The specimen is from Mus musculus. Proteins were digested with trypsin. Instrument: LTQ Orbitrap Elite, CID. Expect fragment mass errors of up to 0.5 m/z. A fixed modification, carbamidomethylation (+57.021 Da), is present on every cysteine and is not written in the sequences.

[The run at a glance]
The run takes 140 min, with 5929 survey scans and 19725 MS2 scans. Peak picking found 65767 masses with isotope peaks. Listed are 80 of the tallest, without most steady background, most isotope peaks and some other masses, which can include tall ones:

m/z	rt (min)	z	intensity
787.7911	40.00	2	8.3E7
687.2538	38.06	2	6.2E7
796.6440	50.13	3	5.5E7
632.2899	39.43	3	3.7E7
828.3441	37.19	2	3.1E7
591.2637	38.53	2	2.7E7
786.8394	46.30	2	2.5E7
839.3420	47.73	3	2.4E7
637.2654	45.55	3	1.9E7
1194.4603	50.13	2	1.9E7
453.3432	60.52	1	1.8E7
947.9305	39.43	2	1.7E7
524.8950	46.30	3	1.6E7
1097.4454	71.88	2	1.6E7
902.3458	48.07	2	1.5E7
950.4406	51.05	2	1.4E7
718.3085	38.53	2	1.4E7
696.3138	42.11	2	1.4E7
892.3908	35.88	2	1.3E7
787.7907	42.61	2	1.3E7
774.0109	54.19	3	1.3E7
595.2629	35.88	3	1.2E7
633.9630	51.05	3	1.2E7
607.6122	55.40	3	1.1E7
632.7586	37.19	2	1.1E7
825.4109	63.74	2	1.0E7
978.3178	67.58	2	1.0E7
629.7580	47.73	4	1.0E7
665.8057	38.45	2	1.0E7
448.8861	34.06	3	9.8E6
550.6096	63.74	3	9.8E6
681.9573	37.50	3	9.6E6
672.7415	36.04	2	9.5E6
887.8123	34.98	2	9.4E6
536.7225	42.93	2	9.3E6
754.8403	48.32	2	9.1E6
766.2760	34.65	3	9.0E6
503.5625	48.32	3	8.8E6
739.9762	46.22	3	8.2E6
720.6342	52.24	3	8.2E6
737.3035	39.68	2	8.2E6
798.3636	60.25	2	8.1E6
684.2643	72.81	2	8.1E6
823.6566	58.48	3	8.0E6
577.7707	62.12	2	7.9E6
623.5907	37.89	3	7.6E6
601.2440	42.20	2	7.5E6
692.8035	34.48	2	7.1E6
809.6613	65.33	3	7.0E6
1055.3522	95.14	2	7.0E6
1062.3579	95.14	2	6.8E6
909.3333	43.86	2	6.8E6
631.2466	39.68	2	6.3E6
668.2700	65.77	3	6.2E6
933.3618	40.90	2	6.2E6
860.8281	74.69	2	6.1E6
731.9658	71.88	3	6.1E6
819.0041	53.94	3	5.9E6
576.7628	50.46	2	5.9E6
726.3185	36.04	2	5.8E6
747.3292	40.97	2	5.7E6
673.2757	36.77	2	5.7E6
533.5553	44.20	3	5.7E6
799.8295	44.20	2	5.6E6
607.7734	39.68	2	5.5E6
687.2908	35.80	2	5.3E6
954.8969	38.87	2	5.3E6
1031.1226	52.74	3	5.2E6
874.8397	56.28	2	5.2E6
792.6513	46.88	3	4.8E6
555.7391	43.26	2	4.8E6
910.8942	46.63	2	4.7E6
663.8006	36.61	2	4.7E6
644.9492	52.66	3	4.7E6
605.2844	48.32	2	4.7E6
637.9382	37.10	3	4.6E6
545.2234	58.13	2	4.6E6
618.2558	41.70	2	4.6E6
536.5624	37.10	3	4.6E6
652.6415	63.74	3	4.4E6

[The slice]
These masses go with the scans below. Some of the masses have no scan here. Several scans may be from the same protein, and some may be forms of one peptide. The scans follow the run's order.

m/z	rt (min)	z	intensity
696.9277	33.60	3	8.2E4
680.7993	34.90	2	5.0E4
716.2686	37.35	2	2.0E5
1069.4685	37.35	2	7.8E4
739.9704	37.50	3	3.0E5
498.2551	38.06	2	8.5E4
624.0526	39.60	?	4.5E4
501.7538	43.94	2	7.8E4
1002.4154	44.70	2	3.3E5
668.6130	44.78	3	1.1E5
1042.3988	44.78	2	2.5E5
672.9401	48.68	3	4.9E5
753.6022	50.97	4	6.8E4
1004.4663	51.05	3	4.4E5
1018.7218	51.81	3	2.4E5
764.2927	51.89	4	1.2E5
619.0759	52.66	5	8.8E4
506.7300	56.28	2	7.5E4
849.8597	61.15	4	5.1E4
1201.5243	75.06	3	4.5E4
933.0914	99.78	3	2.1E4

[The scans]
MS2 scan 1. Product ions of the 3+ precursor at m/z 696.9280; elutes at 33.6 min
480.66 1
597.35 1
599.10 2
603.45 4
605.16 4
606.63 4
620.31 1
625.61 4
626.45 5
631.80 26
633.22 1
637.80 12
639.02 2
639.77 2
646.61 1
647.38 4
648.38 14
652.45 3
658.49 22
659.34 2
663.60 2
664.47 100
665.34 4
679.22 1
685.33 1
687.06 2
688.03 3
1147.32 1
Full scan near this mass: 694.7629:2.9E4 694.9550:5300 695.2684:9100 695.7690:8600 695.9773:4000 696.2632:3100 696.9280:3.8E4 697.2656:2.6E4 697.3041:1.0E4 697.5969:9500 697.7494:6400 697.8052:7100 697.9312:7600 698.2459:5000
Fragment assignments: none made
Sequences that fit: unknown

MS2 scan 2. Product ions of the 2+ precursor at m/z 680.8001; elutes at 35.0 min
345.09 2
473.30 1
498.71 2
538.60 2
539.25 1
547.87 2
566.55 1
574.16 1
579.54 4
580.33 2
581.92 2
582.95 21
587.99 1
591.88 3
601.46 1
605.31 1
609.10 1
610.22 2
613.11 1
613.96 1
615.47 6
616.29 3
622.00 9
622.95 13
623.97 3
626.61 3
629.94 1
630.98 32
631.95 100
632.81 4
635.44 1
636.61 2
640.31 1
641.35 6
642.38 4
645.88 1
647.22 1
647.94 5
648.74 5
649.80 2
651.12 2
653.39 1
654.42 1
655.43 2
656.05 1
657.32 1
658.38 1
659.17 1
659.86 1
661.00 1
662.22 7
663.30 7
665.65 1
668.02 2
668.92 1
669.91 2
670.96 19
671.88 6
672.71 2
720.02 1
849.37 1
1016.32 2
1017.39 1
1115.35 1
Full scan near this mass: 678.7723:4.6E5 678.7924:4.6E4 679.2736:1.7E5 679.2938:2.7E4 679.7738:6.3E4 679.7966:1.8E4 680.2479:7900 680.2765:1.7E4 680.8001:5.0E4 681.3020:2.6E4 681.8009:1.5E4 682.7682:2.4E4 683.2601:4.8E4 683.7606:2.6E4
Fragment assignments: y3 +PTK = 345.09; y6 +PAK = 641.35; y10++ = 547.87; b5 = 591.88; b6-H3PO4 = 622.00; parent-H3PO4++ = 631.95
Sequences that fit:
1. S(ph)VASS(ph)QPAKPTK, probability 55%
2. S(ph)VAS(ph)SQPAKPTK, probability 30%
3. SVAS(ph)S(ph)QPAKPTK, probability 5%
Localization is not certain.
From: Tight junction protein 1 (Tjp1, P39447)

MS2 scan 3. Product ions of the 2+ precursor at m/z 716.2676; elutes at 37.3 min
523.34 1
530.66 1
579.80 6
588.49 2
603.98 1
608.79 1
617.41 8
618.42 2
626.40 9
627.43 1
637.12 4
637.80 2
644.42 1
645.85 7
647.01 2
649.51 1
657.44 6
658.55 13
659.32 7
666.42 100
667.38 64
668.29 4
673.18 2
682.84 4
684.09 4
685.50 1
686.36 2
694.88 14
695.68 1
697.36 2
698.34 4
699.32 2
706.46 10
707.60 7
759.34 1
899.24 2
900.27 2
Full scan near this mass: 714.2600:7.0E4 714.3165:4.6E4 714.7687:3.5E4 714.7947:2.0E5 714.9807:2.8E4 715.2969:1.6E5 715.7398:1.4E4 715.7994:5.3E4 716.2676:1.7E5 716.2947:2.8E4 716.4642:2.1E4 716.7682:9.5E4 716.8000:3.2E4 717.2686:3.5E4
Fragment assignments: none made
Sequences that fit: no confident match

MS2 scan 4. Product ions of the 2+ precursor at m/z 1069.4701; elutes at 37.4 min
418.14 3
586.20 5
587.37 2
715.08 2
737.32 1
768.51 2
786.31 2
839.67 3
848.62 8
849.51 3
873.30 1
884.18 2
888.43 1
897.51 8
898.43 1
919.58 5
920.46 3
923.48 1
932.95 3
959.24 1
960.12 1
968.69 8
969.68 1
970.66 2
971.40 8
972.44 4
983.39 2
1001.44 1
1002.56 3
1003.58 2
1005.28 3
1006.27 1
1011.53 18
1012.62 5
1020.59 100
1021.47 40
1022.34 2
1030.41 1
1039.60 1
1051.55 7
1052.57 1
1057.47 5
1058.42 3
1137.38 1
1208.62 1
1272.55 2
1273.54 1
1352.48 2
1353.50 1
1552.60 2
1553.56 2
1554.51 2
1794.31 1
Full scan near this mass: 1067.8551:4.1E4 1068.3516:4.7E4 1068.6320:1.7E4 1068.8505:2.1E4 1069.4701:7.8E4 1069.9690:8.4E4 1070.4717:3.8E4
Fragment assignments: y4 = 418.14; y6 +PA = 586.20; y8 +AE = 786.31; y11 +PSS = 1057.47; y18++ = 897.51; y19++ +A = 932.95; b14 = 1352.48; b16 +AE = 1552.60; y20-H3PO4++ = 919.58; b11-H3PO4 = 983.39; y18-H3PO4++ or y17++ = 848.62; parent-H3PO4++ = 1020.59; y6 13C = 587.37; y11 13C = 1058.42; b14 13C = 1353.50; b16 13C = 1553.56
Sequences that fit:
1. SDAAPAAS(ph)DSKPSSAEPAPSSK, probability 40%
2. SDAAPAASDSKPSS(ph)AEPAPSSK, probability 30%
3. SDAAPAASDSKPS(ph)SAEPAPSSK, probability 25%
Localization is not certain.
From: Brain acid soluble protein 1 (Basp1, Q91XV3)

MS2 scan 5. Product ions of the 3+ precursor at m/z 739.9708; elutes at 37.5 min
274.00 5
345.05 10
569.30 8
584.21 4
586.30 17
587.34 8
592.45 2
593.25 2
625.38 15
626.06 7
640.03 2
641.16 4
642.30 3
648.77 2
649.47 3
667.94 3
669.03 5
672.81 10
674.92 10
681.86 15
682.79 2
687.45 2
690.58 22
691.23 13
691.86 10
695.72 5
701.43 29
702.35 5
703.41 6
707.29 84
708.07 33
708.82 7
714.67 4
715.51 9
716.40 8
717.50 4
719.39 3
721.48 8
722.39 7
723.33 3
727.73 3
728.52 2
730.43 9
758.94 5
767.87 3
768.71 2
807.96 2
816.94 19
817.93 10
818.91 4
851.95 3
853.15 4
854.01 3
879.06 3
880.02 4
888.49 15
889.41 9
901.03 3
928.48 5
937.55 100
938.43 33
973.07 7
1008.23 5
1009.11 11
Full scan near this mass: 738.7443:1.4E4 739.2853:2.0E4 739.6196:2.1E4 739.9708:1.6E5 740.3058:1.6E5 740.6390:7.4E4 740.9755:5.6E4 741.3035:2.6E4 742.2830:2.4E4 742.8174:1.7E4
Fragment assignments: y6 = 586.30; y7 +E = 715.51; y18++ = 937.55; y19++ +A = 973.07; y20+++ +A = 672.81; b3 +SDA = 274.00; b4 +A = 345.05; b16++ = 816.94; y18-H3PO4++ = 888.49; b15-H3PO4++ = 703.41; b16-H3PO4++ = 767.87; b18-H3PO4++ = 851.95; parent-H3PO4+++ = 707.29; y6 13C = 587.34
Sequences that fit:
1. SDAAPAASDS(ph)KPSS(ph)AEPAPSSK, probability 35%
2. SDAAPAASDS(ph)KPS(ph)SAEPAPSSK, probability 25%
3. SDAAPAASDSKPS(ph)S(ph)AEPAPSSK, probability 15%
4. SDAAPAAS(ph)DS(ph)KPSSAEPAPSSK, probability 5%
Localization is not certain.
From: Brain acid soluble protein 1 (Basp1, Q91XV3)

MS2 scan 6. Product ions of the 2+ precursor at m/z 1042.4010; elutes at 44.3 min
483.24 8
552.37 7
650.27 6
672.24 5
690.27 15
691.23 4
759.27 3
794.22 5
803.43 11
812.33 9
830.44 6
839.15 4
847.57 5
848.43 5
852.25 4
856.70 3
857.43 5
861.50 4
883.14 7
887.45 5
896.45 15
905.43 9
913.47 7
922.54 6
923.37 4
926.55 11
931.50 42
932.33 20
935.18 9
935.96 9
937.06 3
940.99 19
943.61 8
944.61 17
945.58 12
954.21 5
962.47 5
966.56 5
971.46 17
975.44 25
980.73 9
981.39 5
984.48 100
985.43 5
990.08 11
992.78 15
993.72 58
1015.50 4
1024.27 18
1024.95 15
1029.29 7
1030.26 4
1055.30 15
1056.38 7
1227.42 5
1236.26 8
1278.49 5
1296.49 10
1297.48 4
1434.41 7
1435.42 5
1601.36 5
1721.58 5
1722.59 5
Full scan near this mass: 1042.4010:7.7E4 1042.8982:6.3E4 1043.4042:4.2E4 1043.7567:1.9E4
Fragment assignments: y7 = 690.27; y8 +S(ph) = 857.43; y10 +PT = 1055.30; y11 +T(ph) = 1236.26; y13 +PT = 1434.41; y14 +S(ph) = 1601.36; b5 = 483.24; b6 +S(ph) = 650.27; b9 +PTT(ph) = 1029.29; b11 +PT = 1227.42; b15 = 1721.58; b18++ +GEA = 990.08; y7-H2O = 672.24; y8-H3PO4 = 759.27; y8-H2O = 839.15; b6-H3PO4 = 552.37; b8-H2O = 830.44; b9-H3PO4 = 931.50; b12-H3PO4 = 1296.49; b15-H3PO4++ = 812.33; b17-H3PO4++ = 905.43; b18-H3PO4++ = 940.99; parent-H3PO4++ = 993.72; y7 13C = 691.23; b9-H3PO4 13C = 932.33; b9 13C = 1030.26; y10 13C = 1056.38; b12-H3PO4 13C = 1297.48; y13 13C = 1435.42; b15 13C = 1722.59
Sequences that fit:
1. KPASVS(ph)PTT(ph)PTS(ph)PTEGEAS, probability 75%
2. KPASVS(ph)PT(ph)TPTS(ph)PTEGEAS, probability 15%
3. KPAS(ph)VSPTT(ph)PTS(ph)PTEGEAS, probability 5%
Localization is not certain.
From: Cytoplasmic dynein 1 light intermediate chain 1 (Dync1li1, Q8R1Q8)

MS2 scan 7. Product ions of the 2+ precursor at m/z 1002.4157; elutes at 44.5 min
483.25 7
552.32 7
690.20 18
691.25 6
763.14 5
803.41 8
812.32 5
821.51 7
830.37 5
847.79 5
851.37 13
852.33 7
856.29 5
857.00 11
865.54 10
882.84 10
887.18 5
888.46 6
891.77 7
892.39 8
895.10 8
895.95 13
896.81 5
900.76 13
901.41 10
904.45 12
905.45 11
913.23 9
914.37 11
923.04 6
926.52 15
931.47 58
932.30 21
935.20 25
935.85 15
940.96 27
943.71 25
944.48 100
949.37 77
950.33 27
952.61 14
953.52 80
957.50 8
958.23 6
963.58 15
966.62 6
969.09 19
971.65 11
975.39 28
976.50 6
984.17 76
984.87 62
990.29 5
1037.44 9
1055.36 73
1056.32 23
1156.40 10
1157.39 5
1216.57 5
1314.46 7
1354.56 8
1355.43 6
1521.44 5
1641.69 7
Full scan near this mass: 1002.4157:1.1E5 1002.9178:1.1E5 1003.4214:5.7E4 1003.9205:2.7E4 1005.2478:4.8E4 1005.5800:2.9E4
Fragment assignments: y7 = 690.20; y8 +S(ph) = 857.00; y9 +T = 958.23; y10 +P = 1055.36; y11 +T = 1156.40; y13 +PT = 1354.56; y14 +S(ph) = 1521.44; b5 = 483.25; b9 = 949.37; b12 +PTS(ph) = 1314.46; b15 +PTE = 1641.69; b17++ +GE = 914.37; y10-H3PO4 = 957.50; b6-H3PO4 = 552.32; b8-H2O = 830.37; b9-H3PO4 = 851.37; b9-H2O = 931.47; b12-H3PO4 = 1216.57; b17-H3PO4++ = 865.54; b18-H3PO4++ = 900.76; parent-H3PO4++ = 953.52; y7 13C = 691.25; b9-H3PO4 13C = 852.33; b9-H2O 13C = 932.30; b9 13C = 950.33; y10 13C = 1056.32; y11 13C = 1157.39; y13 13C = 1355.43
Sequences that fit:
1. KPASVS(ph)PTTPTS(ph)PTEGEAS, probability 90%
From: Cytoplasmic dynein 1 light intermediate chain 1 (Dync1li1, Q8R1Q8)

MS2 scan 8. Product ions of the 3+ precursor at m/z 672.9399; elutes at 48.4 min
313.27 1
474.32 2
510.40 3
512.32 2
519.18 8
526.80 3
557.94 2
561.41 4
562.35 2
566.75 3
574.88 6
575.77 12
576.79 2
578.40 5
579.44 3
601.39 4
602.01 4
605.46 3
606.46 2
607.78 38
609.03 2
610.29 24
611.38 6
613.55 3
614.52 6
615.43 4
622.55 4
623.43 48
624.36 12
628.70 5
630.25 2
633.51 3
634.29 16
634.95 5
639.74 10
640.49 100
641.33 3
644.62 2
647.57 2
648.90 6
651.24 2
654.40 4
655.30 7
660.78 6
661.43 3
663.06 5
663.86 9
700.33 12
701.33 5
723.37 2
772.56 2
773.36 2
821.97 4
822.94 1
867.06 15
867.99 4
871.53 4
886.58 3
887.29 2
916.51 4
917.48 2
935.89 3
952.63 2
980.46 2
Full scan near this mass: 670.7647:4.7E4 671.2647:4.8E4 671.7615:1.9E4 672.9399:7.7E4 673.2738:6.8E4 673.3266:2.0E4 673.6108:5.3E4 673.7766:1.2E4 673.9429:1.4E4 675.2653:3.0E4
Fragment assignments: y4 = 474.32; y6 +PE = 700.33; y8 +LS(ph) = 980.46; b5 = 654.40; b8++ +SS(ph)E = 519.18; b9++ +L = 575.77; b14++ = 871.53; b15++ +E = 935.89; y11-H3PO4++ = 633.51; y15-H3PO4++ = 916.51; b9-H3PO4++ = 526.80; b10-H3PO4++ = 610.29; parent-H3PO4+++ = 640.49; y6 13C = 701.33
Sequences that fit:
1. SS(ph)RRSSS(ph)ELS(ph)PEVVEK, probability 25%
2. SSRRS(ph)SS(ph)ELS(ph)PEVVEK, probability 15%
3. SSRRSS(ph)S(ph)ELS(ph)PEVVEK, probability 10%
4. S(ph)SRRSSS(ph)ELS(ph)PEVVEK, probability 10%
Localization is not certain.
From: Serine/arginine repetitive matrix protein 2 (Srrm2, Q8BTI8), if the peptide is right

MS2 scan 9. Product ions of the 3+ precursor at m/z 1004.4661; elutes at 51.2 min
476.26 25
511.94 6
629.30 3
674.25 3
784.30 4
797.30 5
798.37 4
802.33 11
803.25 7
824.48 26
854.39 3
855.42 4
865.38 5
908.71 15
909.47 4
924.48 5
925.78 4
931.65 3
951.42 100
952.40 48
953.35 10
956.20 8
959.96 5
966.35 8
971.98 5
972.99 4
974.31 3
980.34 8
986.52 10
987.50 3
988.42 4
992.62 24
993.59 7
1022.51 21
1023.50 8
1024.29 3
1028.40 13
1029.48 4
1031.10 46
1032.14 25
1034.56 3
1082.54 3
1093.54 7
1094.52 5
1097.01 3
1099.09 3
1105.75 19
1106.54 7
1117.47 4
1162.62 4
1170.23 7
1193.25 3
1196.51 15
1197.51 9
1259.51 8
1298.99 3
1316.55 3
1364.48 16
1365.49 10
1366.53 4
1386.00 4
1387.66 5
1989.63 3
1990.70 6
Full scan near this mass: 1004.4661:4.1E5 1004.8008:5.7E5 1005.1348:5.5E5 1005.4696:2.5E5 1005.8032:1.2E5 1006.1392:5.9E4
Fragment assignments: y7 = 629.30; y9 +PA = 797.30; y10 +G = 854.39; y11 +P = 951.42; y11++ = 476.26; y12 +A = 1022.51; y12++ = 511.94; y13 +A = 1093.54; y18++ = 824.48; y20++ +PA = 908.71; y22++ +PA = 992.62; y24++ +PE = 1105.75; b7 = 674.25; b8 +Q = 802.33; b10 +PE = 1028.40; b12 +PA = 1196.51; b14 +PA = 1364.48; b18++ = 924.48; b19++ +A = 959.96; b21++ +AA = 1031.10; b8-H2O = 784.30; b20-H2O++ = 986.52; b23-H2O++ = 1099.09; b8 13C = 803.25; y11 13C = 952.40; y12 13C = 1023.50; b10 13C = 1029.48; y13 13C = 1094.52; b12 13C = 1197.51; b14 13C = 1365.49
Sequences that fit:
1. SEGAAEEQPEPAPAPEQEAAAPGPAAGGEAPK, probability 90%
From: Brain acid soluble protein 1 (Basp1, Q91XV3)

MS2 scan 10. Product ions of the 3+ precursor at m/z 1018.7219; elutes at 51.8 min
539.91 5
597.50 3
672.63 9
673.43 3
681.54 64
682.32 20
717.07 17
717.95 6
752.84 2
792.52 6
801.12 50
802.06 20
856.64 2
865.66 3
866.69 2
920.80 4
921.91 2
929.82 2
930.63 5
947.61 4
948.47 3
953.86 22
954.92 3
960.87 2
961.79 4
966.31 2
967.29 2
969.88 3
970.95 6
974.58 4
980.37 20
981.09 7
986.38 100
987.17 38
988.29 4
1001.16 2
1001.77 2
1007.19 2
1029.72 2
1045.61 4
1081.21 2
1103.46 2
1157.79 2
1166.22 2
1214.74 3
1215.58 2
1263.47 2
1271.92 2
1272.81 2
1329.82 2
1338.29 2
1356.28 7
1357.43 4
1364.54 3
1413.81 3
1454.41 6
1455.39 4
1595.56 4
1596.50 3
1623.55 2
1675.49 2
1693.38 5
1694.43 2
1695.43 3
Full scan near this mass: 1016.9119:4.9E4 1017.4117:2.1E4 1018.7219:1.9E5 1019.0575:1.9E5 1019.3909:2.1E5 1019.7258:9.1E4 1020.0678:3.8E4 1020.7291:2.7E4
Fragment assignments: y9++ = 539.91; y10++ +D = 597.50; y12++ +PA = 681.54; y13++ +A = 717.07; y15++ +PA = 801.12; y16++ +E = 865.66; y22++ = 1214.74; y23++ +D = 1271.92; b8 = 966.31; b9 +D = 1081.21; b12 +DEE = 1454.41; b15 +PAA = 1693.38; y12-H2O++ = 672.63; b12-H3PO4 = 1356.28; b15-H3PO4 = 1595.56; parent-H3PO4+++ = 986.38; b12-H3PO4 13C = 1357.43; b12 13C = 1455.39; b15-H3PO4 13C = 1596.50; b15 13C = 1694.43
Sequences that fit:
1. TQS(ph)DDS(ph)GDDDEEPAAPADNSELHHTLK, probability 45%
2. T(ph)QSDDS(ph)GDDDEEPAAPADNSELHHTLK, probability 45%
3. T(ph)QS(ph)DDSGDDDEEPAAPADNSELHHTLK, probability 10%
Localization is not certain.
From: Oxysterol-binding protein 2 (Osbp2, Q5QNQ6)

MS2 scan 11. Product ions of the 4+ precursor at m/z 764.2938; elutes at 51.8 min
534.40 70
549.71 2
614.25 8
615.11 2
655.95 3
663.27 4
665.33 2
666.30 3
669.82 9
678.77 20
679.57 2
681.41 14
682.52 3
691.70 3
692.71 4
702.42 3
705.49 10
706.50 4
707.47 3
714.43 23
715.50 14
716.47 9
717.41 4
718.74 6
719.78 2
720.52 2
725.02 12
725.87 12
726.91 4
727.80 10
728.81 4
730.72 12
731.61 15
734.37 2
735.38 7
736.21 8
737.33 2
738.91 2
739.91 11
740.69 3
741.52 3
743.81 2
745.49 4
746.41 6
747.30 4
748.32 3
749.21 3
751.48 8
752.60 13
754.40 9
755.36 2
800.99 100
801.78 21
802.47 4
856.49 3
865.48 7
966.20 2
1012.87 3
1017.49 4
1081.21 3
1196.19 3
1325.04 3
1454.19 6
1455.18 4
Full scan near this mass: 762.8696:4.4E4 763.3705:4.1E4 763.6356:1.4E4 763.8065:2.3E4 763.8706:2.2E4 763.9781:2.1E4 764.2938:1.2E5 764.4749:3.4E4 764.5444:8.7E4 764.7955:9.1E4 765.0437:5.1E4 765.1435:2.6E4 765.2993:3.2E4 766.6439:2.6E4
Fragment assignments: y12++ = 681.41; y14++ +AA = 752.60; y15++ +P = 800.99; y15+++ = 534.40; y16++ +E = 865.48; y21+++ = 754.40; b8 = 966.20; b9 +D = 1081.21; b10 +D = 1196.19; b12-H3PO4++ = 678.77; parent-H3PO4++++ = 739.91
Sequences that fit:
1. T(ph)QS(ph)DDSGDDDEEPAAPADNSELHHTLK, probability 35%
2. TQS(ph)DDS(ph)GDDDEEPAAPADNSELHHTLK, probability 30%
3. T(ph)QSDDS(ph)GDDDEEPAAPADNSELHHTLK, probability 25%
Localization is not certain.
From: Oxysterol-binding protein 2 (Osbp2, Q5QNQ6)

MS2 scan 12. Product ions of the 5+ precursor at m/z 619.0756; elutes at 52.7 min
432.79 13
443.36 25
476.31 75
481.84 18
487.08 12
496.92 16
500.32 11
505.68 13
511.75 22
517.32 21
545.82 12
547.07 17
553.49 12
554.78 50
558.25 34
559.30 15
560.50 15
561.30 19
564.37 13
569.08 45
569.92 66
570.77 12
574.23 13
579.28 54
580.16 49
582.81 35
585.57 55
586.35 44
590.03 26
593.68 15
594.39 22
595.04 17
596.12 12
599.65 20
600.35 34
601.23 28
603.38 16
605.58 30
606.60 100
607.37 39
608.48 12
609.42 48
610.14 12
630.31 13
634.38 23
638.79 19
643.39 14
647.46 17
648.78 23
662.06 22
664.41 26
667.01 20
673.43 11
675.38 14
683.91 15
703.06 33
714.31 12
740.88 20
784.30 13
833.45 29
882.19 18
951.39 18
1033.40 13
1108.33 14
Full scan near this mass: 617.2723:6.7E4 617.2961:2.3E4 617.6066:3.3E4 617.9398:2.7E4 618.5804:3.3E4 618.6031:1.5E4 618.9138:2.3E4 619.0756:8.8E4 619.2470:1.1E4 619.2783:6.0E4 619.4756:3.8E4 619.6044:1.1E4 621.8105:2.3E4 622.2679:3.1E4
Against scan 9, the neutral mass is about 79.97 Da heavier. The peaks in common include that scan's y11 and y11++. Shifted by that mass: scan 9's b8 to 882.19, b10 to 1108.33.
Fragment assignments: y6 = 558.25; y11 = 951.39; y11++ = 476.31; y14++ +AAA = 582.81; b8 = 882.19; b10 +PE = 1108.33; b8-H3PO4 = 784.30; parent-H3PO4^5 = 599.65; y6 13C = 559.30
Sequences that fit:
1. S(ph)EGAAEEQPEPAPAPEQEAAAPGPAAGGEAPK, probability 90%
From: Brain acid soluble protein 1 (Basp1, Q91XV3)

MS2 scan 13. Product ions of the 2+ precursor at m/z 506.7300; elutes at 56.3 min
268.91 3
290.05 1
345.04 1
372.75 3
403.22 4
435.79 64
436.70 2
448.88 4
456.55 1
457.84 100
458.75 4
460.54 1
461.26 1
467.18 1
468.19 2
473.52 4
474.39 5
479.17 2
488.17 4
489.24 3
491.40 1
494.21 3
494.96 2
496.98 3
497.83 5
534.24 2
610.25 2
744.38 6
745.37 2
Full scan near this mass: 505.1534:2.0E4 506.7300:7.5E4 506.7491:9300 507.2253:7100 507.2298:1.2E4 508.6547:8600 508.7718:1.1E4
Fragment assignments: y3 +LDR = 403.22; y6 +PLM = 744.38; y6++ = 372.75; b2 +TS(ph) = 268.91; b4 +PL = 479.17; b5 +M = 610.25; parent-H3PO4++ = 457.84; parent-H2O++ = 497.83; y6 13C = 745.37
Sequences that fit:
1. TS(ph)PLMLDR, probability 90%
2. T(ph)SPLMLDR, probability 5%
Localization is not certain.
From: Serine/arginine repetitive matrix protein 2 (Srrm2, Q8BTI8)

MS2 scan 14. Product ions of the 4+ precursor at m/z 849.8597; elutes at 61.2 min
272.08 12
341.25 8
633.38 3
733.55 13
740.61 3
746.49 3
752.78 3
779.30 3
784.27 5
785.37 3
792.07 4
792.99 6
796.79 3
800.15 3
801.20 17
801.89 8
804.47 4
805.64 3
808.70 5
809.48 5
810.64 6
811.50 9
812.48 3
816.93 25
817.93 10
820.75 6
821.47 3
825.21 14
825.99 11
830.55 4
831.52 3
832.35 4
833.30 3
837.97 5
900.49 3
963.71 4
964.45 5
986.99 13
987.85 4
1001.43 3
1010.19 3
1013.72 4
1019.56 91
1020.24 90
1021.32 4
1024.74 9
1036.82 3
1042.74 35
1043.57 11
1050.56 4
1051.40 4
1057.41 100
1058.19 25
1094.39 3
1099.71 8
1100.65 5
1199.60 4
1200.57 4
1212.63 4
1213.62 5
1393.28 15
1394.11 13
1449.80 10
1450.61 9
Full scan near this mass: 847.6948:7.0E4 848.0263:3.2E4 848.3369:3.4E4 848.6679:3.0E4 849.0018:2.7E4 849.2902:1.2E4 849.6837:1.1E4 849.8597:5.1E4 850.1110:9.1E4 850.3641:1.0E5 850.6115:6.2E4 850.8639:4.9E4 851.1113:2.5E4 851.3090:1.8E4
Fragment assignments: y2 +PR = 272.08; y14++ = 900.49; y16++ +SD = 1001.43; y20++ = 1212.63; y26+++ = 1019.56; y27+++ +I = 1057.41; b3 +VQI = 341.25; b11 = 1199.60; b27+++ = 1042.74
Sequences that fit:
1. VQIPVSHPDPEPVSDNEDDSY(ph)DEEVHDPR, probability 45%
2. VQIPVSHPDPEPVSDNEDDS(ph)YDEEVHDPR, probability 30%
3. VQIPVSHPDPEPVS(ph)DNEDDSYDEEVHDPR, probability 10%
Localization is not certain.
From: Tight junction protein 1 (Tjp1, P39447)

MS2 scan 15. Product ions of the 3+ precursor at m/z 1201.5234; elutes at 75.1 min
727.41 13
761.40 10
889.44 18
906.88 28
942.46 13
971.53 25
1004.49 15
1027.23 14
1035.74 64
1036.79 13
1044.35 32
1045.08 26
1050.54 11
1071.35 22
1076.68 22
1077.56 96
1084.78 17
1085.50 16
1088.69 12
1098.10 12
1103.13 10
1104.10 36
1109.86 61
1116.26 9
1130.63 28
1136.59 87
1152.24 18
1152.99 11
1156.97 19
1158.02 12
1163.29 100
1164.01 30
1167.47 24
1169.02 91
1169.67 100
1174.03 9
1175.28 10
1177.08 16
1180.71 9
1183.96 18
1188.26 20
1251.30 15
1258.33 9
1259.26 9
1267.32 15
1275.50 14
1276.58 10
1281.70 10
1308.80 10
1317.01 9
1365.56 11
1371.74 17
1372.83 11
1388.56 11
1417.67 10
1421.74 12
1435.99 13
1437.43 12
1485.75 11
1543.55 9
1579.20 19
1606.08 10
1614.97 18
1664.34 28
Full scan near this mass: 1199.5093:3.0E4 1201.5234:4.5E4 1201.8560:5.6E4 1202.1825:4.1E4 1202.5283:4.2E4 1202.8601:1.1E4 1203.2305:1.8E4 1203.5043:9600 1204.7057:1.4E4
Fragment assignments: y7 = 761.40; y8 +Q = 889.44; y9 +D = 1004.49; y12 +SAL = 1275.50; y13 +L = 1388.56; y17++ = 906.88; y19++ +EE = 1035.74; y23++ = 1281.70; y24++ +S(ph) = 1365.56; y27++ +NIE = 1543.55; y29+++ +GS = 1077.56; y30+++ +P = 1109.86; b25++ = 1421.74; y26-H3PO4++ = 1437.43; b7-H2O = 727.41; b23-H3PO4++ = 1251.30; b24-H3PO4++ = 1308.80; y30-H3PO4++ or y29++ = 1614.97; parent-H3PO4+++ = 1169.02; y12 13C = 1276.58
Sequences that fit:
1. EM(ox)PGSNIES(ph)S(ph)PEVEERPAVLSALDQSQSQPSK, probability 55%
2. EM(ox)PGS(ph)NIESS(ph)PEVEERPAVLSALDQSQSQPSK, probability 30%
Localization is not certain.
From: Serine/arginine repetitive matrix protein 2 (Srrm2, Q8BTI8)

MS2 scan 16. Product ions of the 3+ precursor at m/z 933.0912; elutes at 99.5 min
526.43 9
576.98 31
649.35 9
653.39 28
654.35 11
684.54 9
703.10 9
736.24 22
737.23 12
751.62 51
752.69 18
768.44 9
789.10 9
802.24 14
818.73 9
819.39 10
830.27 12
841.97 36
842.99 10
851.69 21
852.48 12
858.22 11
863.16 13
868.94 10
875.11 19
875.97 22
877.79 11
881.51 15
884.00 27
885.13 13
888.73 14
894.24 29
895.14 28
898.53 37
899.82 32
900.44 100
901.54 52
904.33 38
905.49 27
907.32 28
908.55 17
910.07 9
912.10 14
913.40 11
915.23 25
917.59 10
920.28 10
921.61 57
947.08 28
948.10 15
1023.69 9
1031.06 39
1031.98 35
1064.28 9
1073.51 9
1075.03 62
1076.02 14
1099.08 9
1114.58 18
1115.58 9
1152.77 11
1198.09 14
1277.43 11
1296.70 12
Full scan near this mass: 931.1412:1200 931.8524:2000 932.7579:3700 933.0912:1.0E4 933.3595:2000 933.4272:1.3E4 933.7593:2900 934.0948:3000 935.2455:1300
Fragment assignments: y5 = 653.39; y6 +D = 768.44; y7 +L = 881.51; y10++ +PSS = 576.98; y12++ +AT(ph) = 703.10; y13++ +P = 751.62; y14++ +T(ph) = 841.97; y15++ +L = 898.53; y16++ +P = 947.08; y18++ +PA = 1031.06; b6 = 649.35; b7 +S = 736.24; b9 +PA = 904.33; b11 +PL = 1114.58; b20-H3PO4++ = 1023.69; parent-H3PO4+++ = 900.44; y5 13C = 654.35; b7 13C = 737.23; b9 13C = 905.49; b11 13C = 1115.58
Sequences that fit:
1. DEPPPLSPAPLT(ph)PAT(ph)PSSLDPFFSR with an M+1 precursor, probability 80%
From: E3 ubiquitin-protein ligase HUWE1 (Huwe1, Q7TMY8), if the peptide is right

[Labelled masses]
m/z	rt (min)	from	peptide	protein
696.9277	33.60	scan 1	no label	-
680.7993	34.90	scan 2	S(ph)VASS(ph)QPAKPTK (site uncertain)	Tjp1
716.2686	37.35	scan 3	no label	-
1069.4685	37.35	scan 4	SDAAPAAS(ph)DSKPSSAEPAPSSK (site uncertain)	Basp1
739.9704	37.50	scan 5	SDAAPAASDS(ph)KPSS(ph)AEPAPSSK (site uncertain)	Basp1
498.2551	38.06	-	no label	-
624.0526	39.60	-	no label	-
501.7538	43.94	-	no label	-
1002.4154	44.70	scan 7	KPASVS(ph)PTTPTS(ph)PTEGEAS	Dync1li1
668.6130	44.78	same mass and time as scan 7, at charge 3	KPASVS(ph)PTTPTS(ph)PTEGEAS	Dync1li1
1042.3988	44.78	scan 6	KPASVS(ph)PTT(ph)PTS(ph)PTEGEAS (site uncertain)	Dync1li1
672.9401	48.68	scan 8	SS(ph)RRSSS(ph)ELS(ph)PEVVEK (only a guess)	Srrm2, if the peptide is right
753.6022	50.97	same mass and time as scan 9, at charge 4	SEGAAEEQPEPAPAPEQEAAAPGPAAGGEAPK	Basp1
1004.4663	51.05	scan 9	SEGAAEEQPEPAPAPEQEAAAPGPAAGGEAPK	Basp1
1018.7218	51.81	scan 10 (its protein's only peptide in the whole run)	TQS(ph)DDS(ph)GDDDEEPAAPADNSELHHTLK (site uncertain)	Osbp2 (rests on one peptide)
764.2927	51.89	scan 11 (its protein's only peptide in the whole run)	T(ph)QS(ph)DDSGDDDEEPAAPADNSELHHTLK (site uncertain)	Osbp2 (rests on one peptide)
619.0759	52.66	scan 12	S(ph)EGAAEEQPEPAPAPEQEAAAPGPAAGGEAPK	Basp1
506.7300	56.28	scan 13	TS(ph)PLMLDR (site uncertain)	Srrm2
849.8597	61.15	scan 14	VQIPVSHPDPEPVSDNEDDSY(ph)DEEVHDPR (site uncertain)	Tjp1
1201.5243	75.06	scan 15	EM(ox)PGSNIES(ph)S(ph)PEVEERPAVLSALDQSQSQPSK (site uncertain)	Srrm2
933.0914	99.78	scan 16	DEPPPLSPAPLT(ph)PAT(ph)PSSLDPFFSR with an M+1 precursor (uncertain)	Huwe1, if the peptide is right

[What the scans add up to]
- Scans 2 and 14: 2 peptides of Tight junction protein 1 (Tjp1, P39447). These scans cover residues 112-140 and 175-186 of its 1745 residues.
- Scans 4, 5, 9 and 12: 2 peptides of Brain acid soluble protein 1 (Basp1, Q91XV3). These scans cover residues 92-123 and 160-181 of its 226 residues.
- Scans 13 and 15: 2 peptides of Serine/arginine repetitive matrix protein 2 (Srrm2, Q8BTI8). These scans cover residues 1221-1252 and 2350-2357 of its 2703 residues. Scan 8 may belong here too.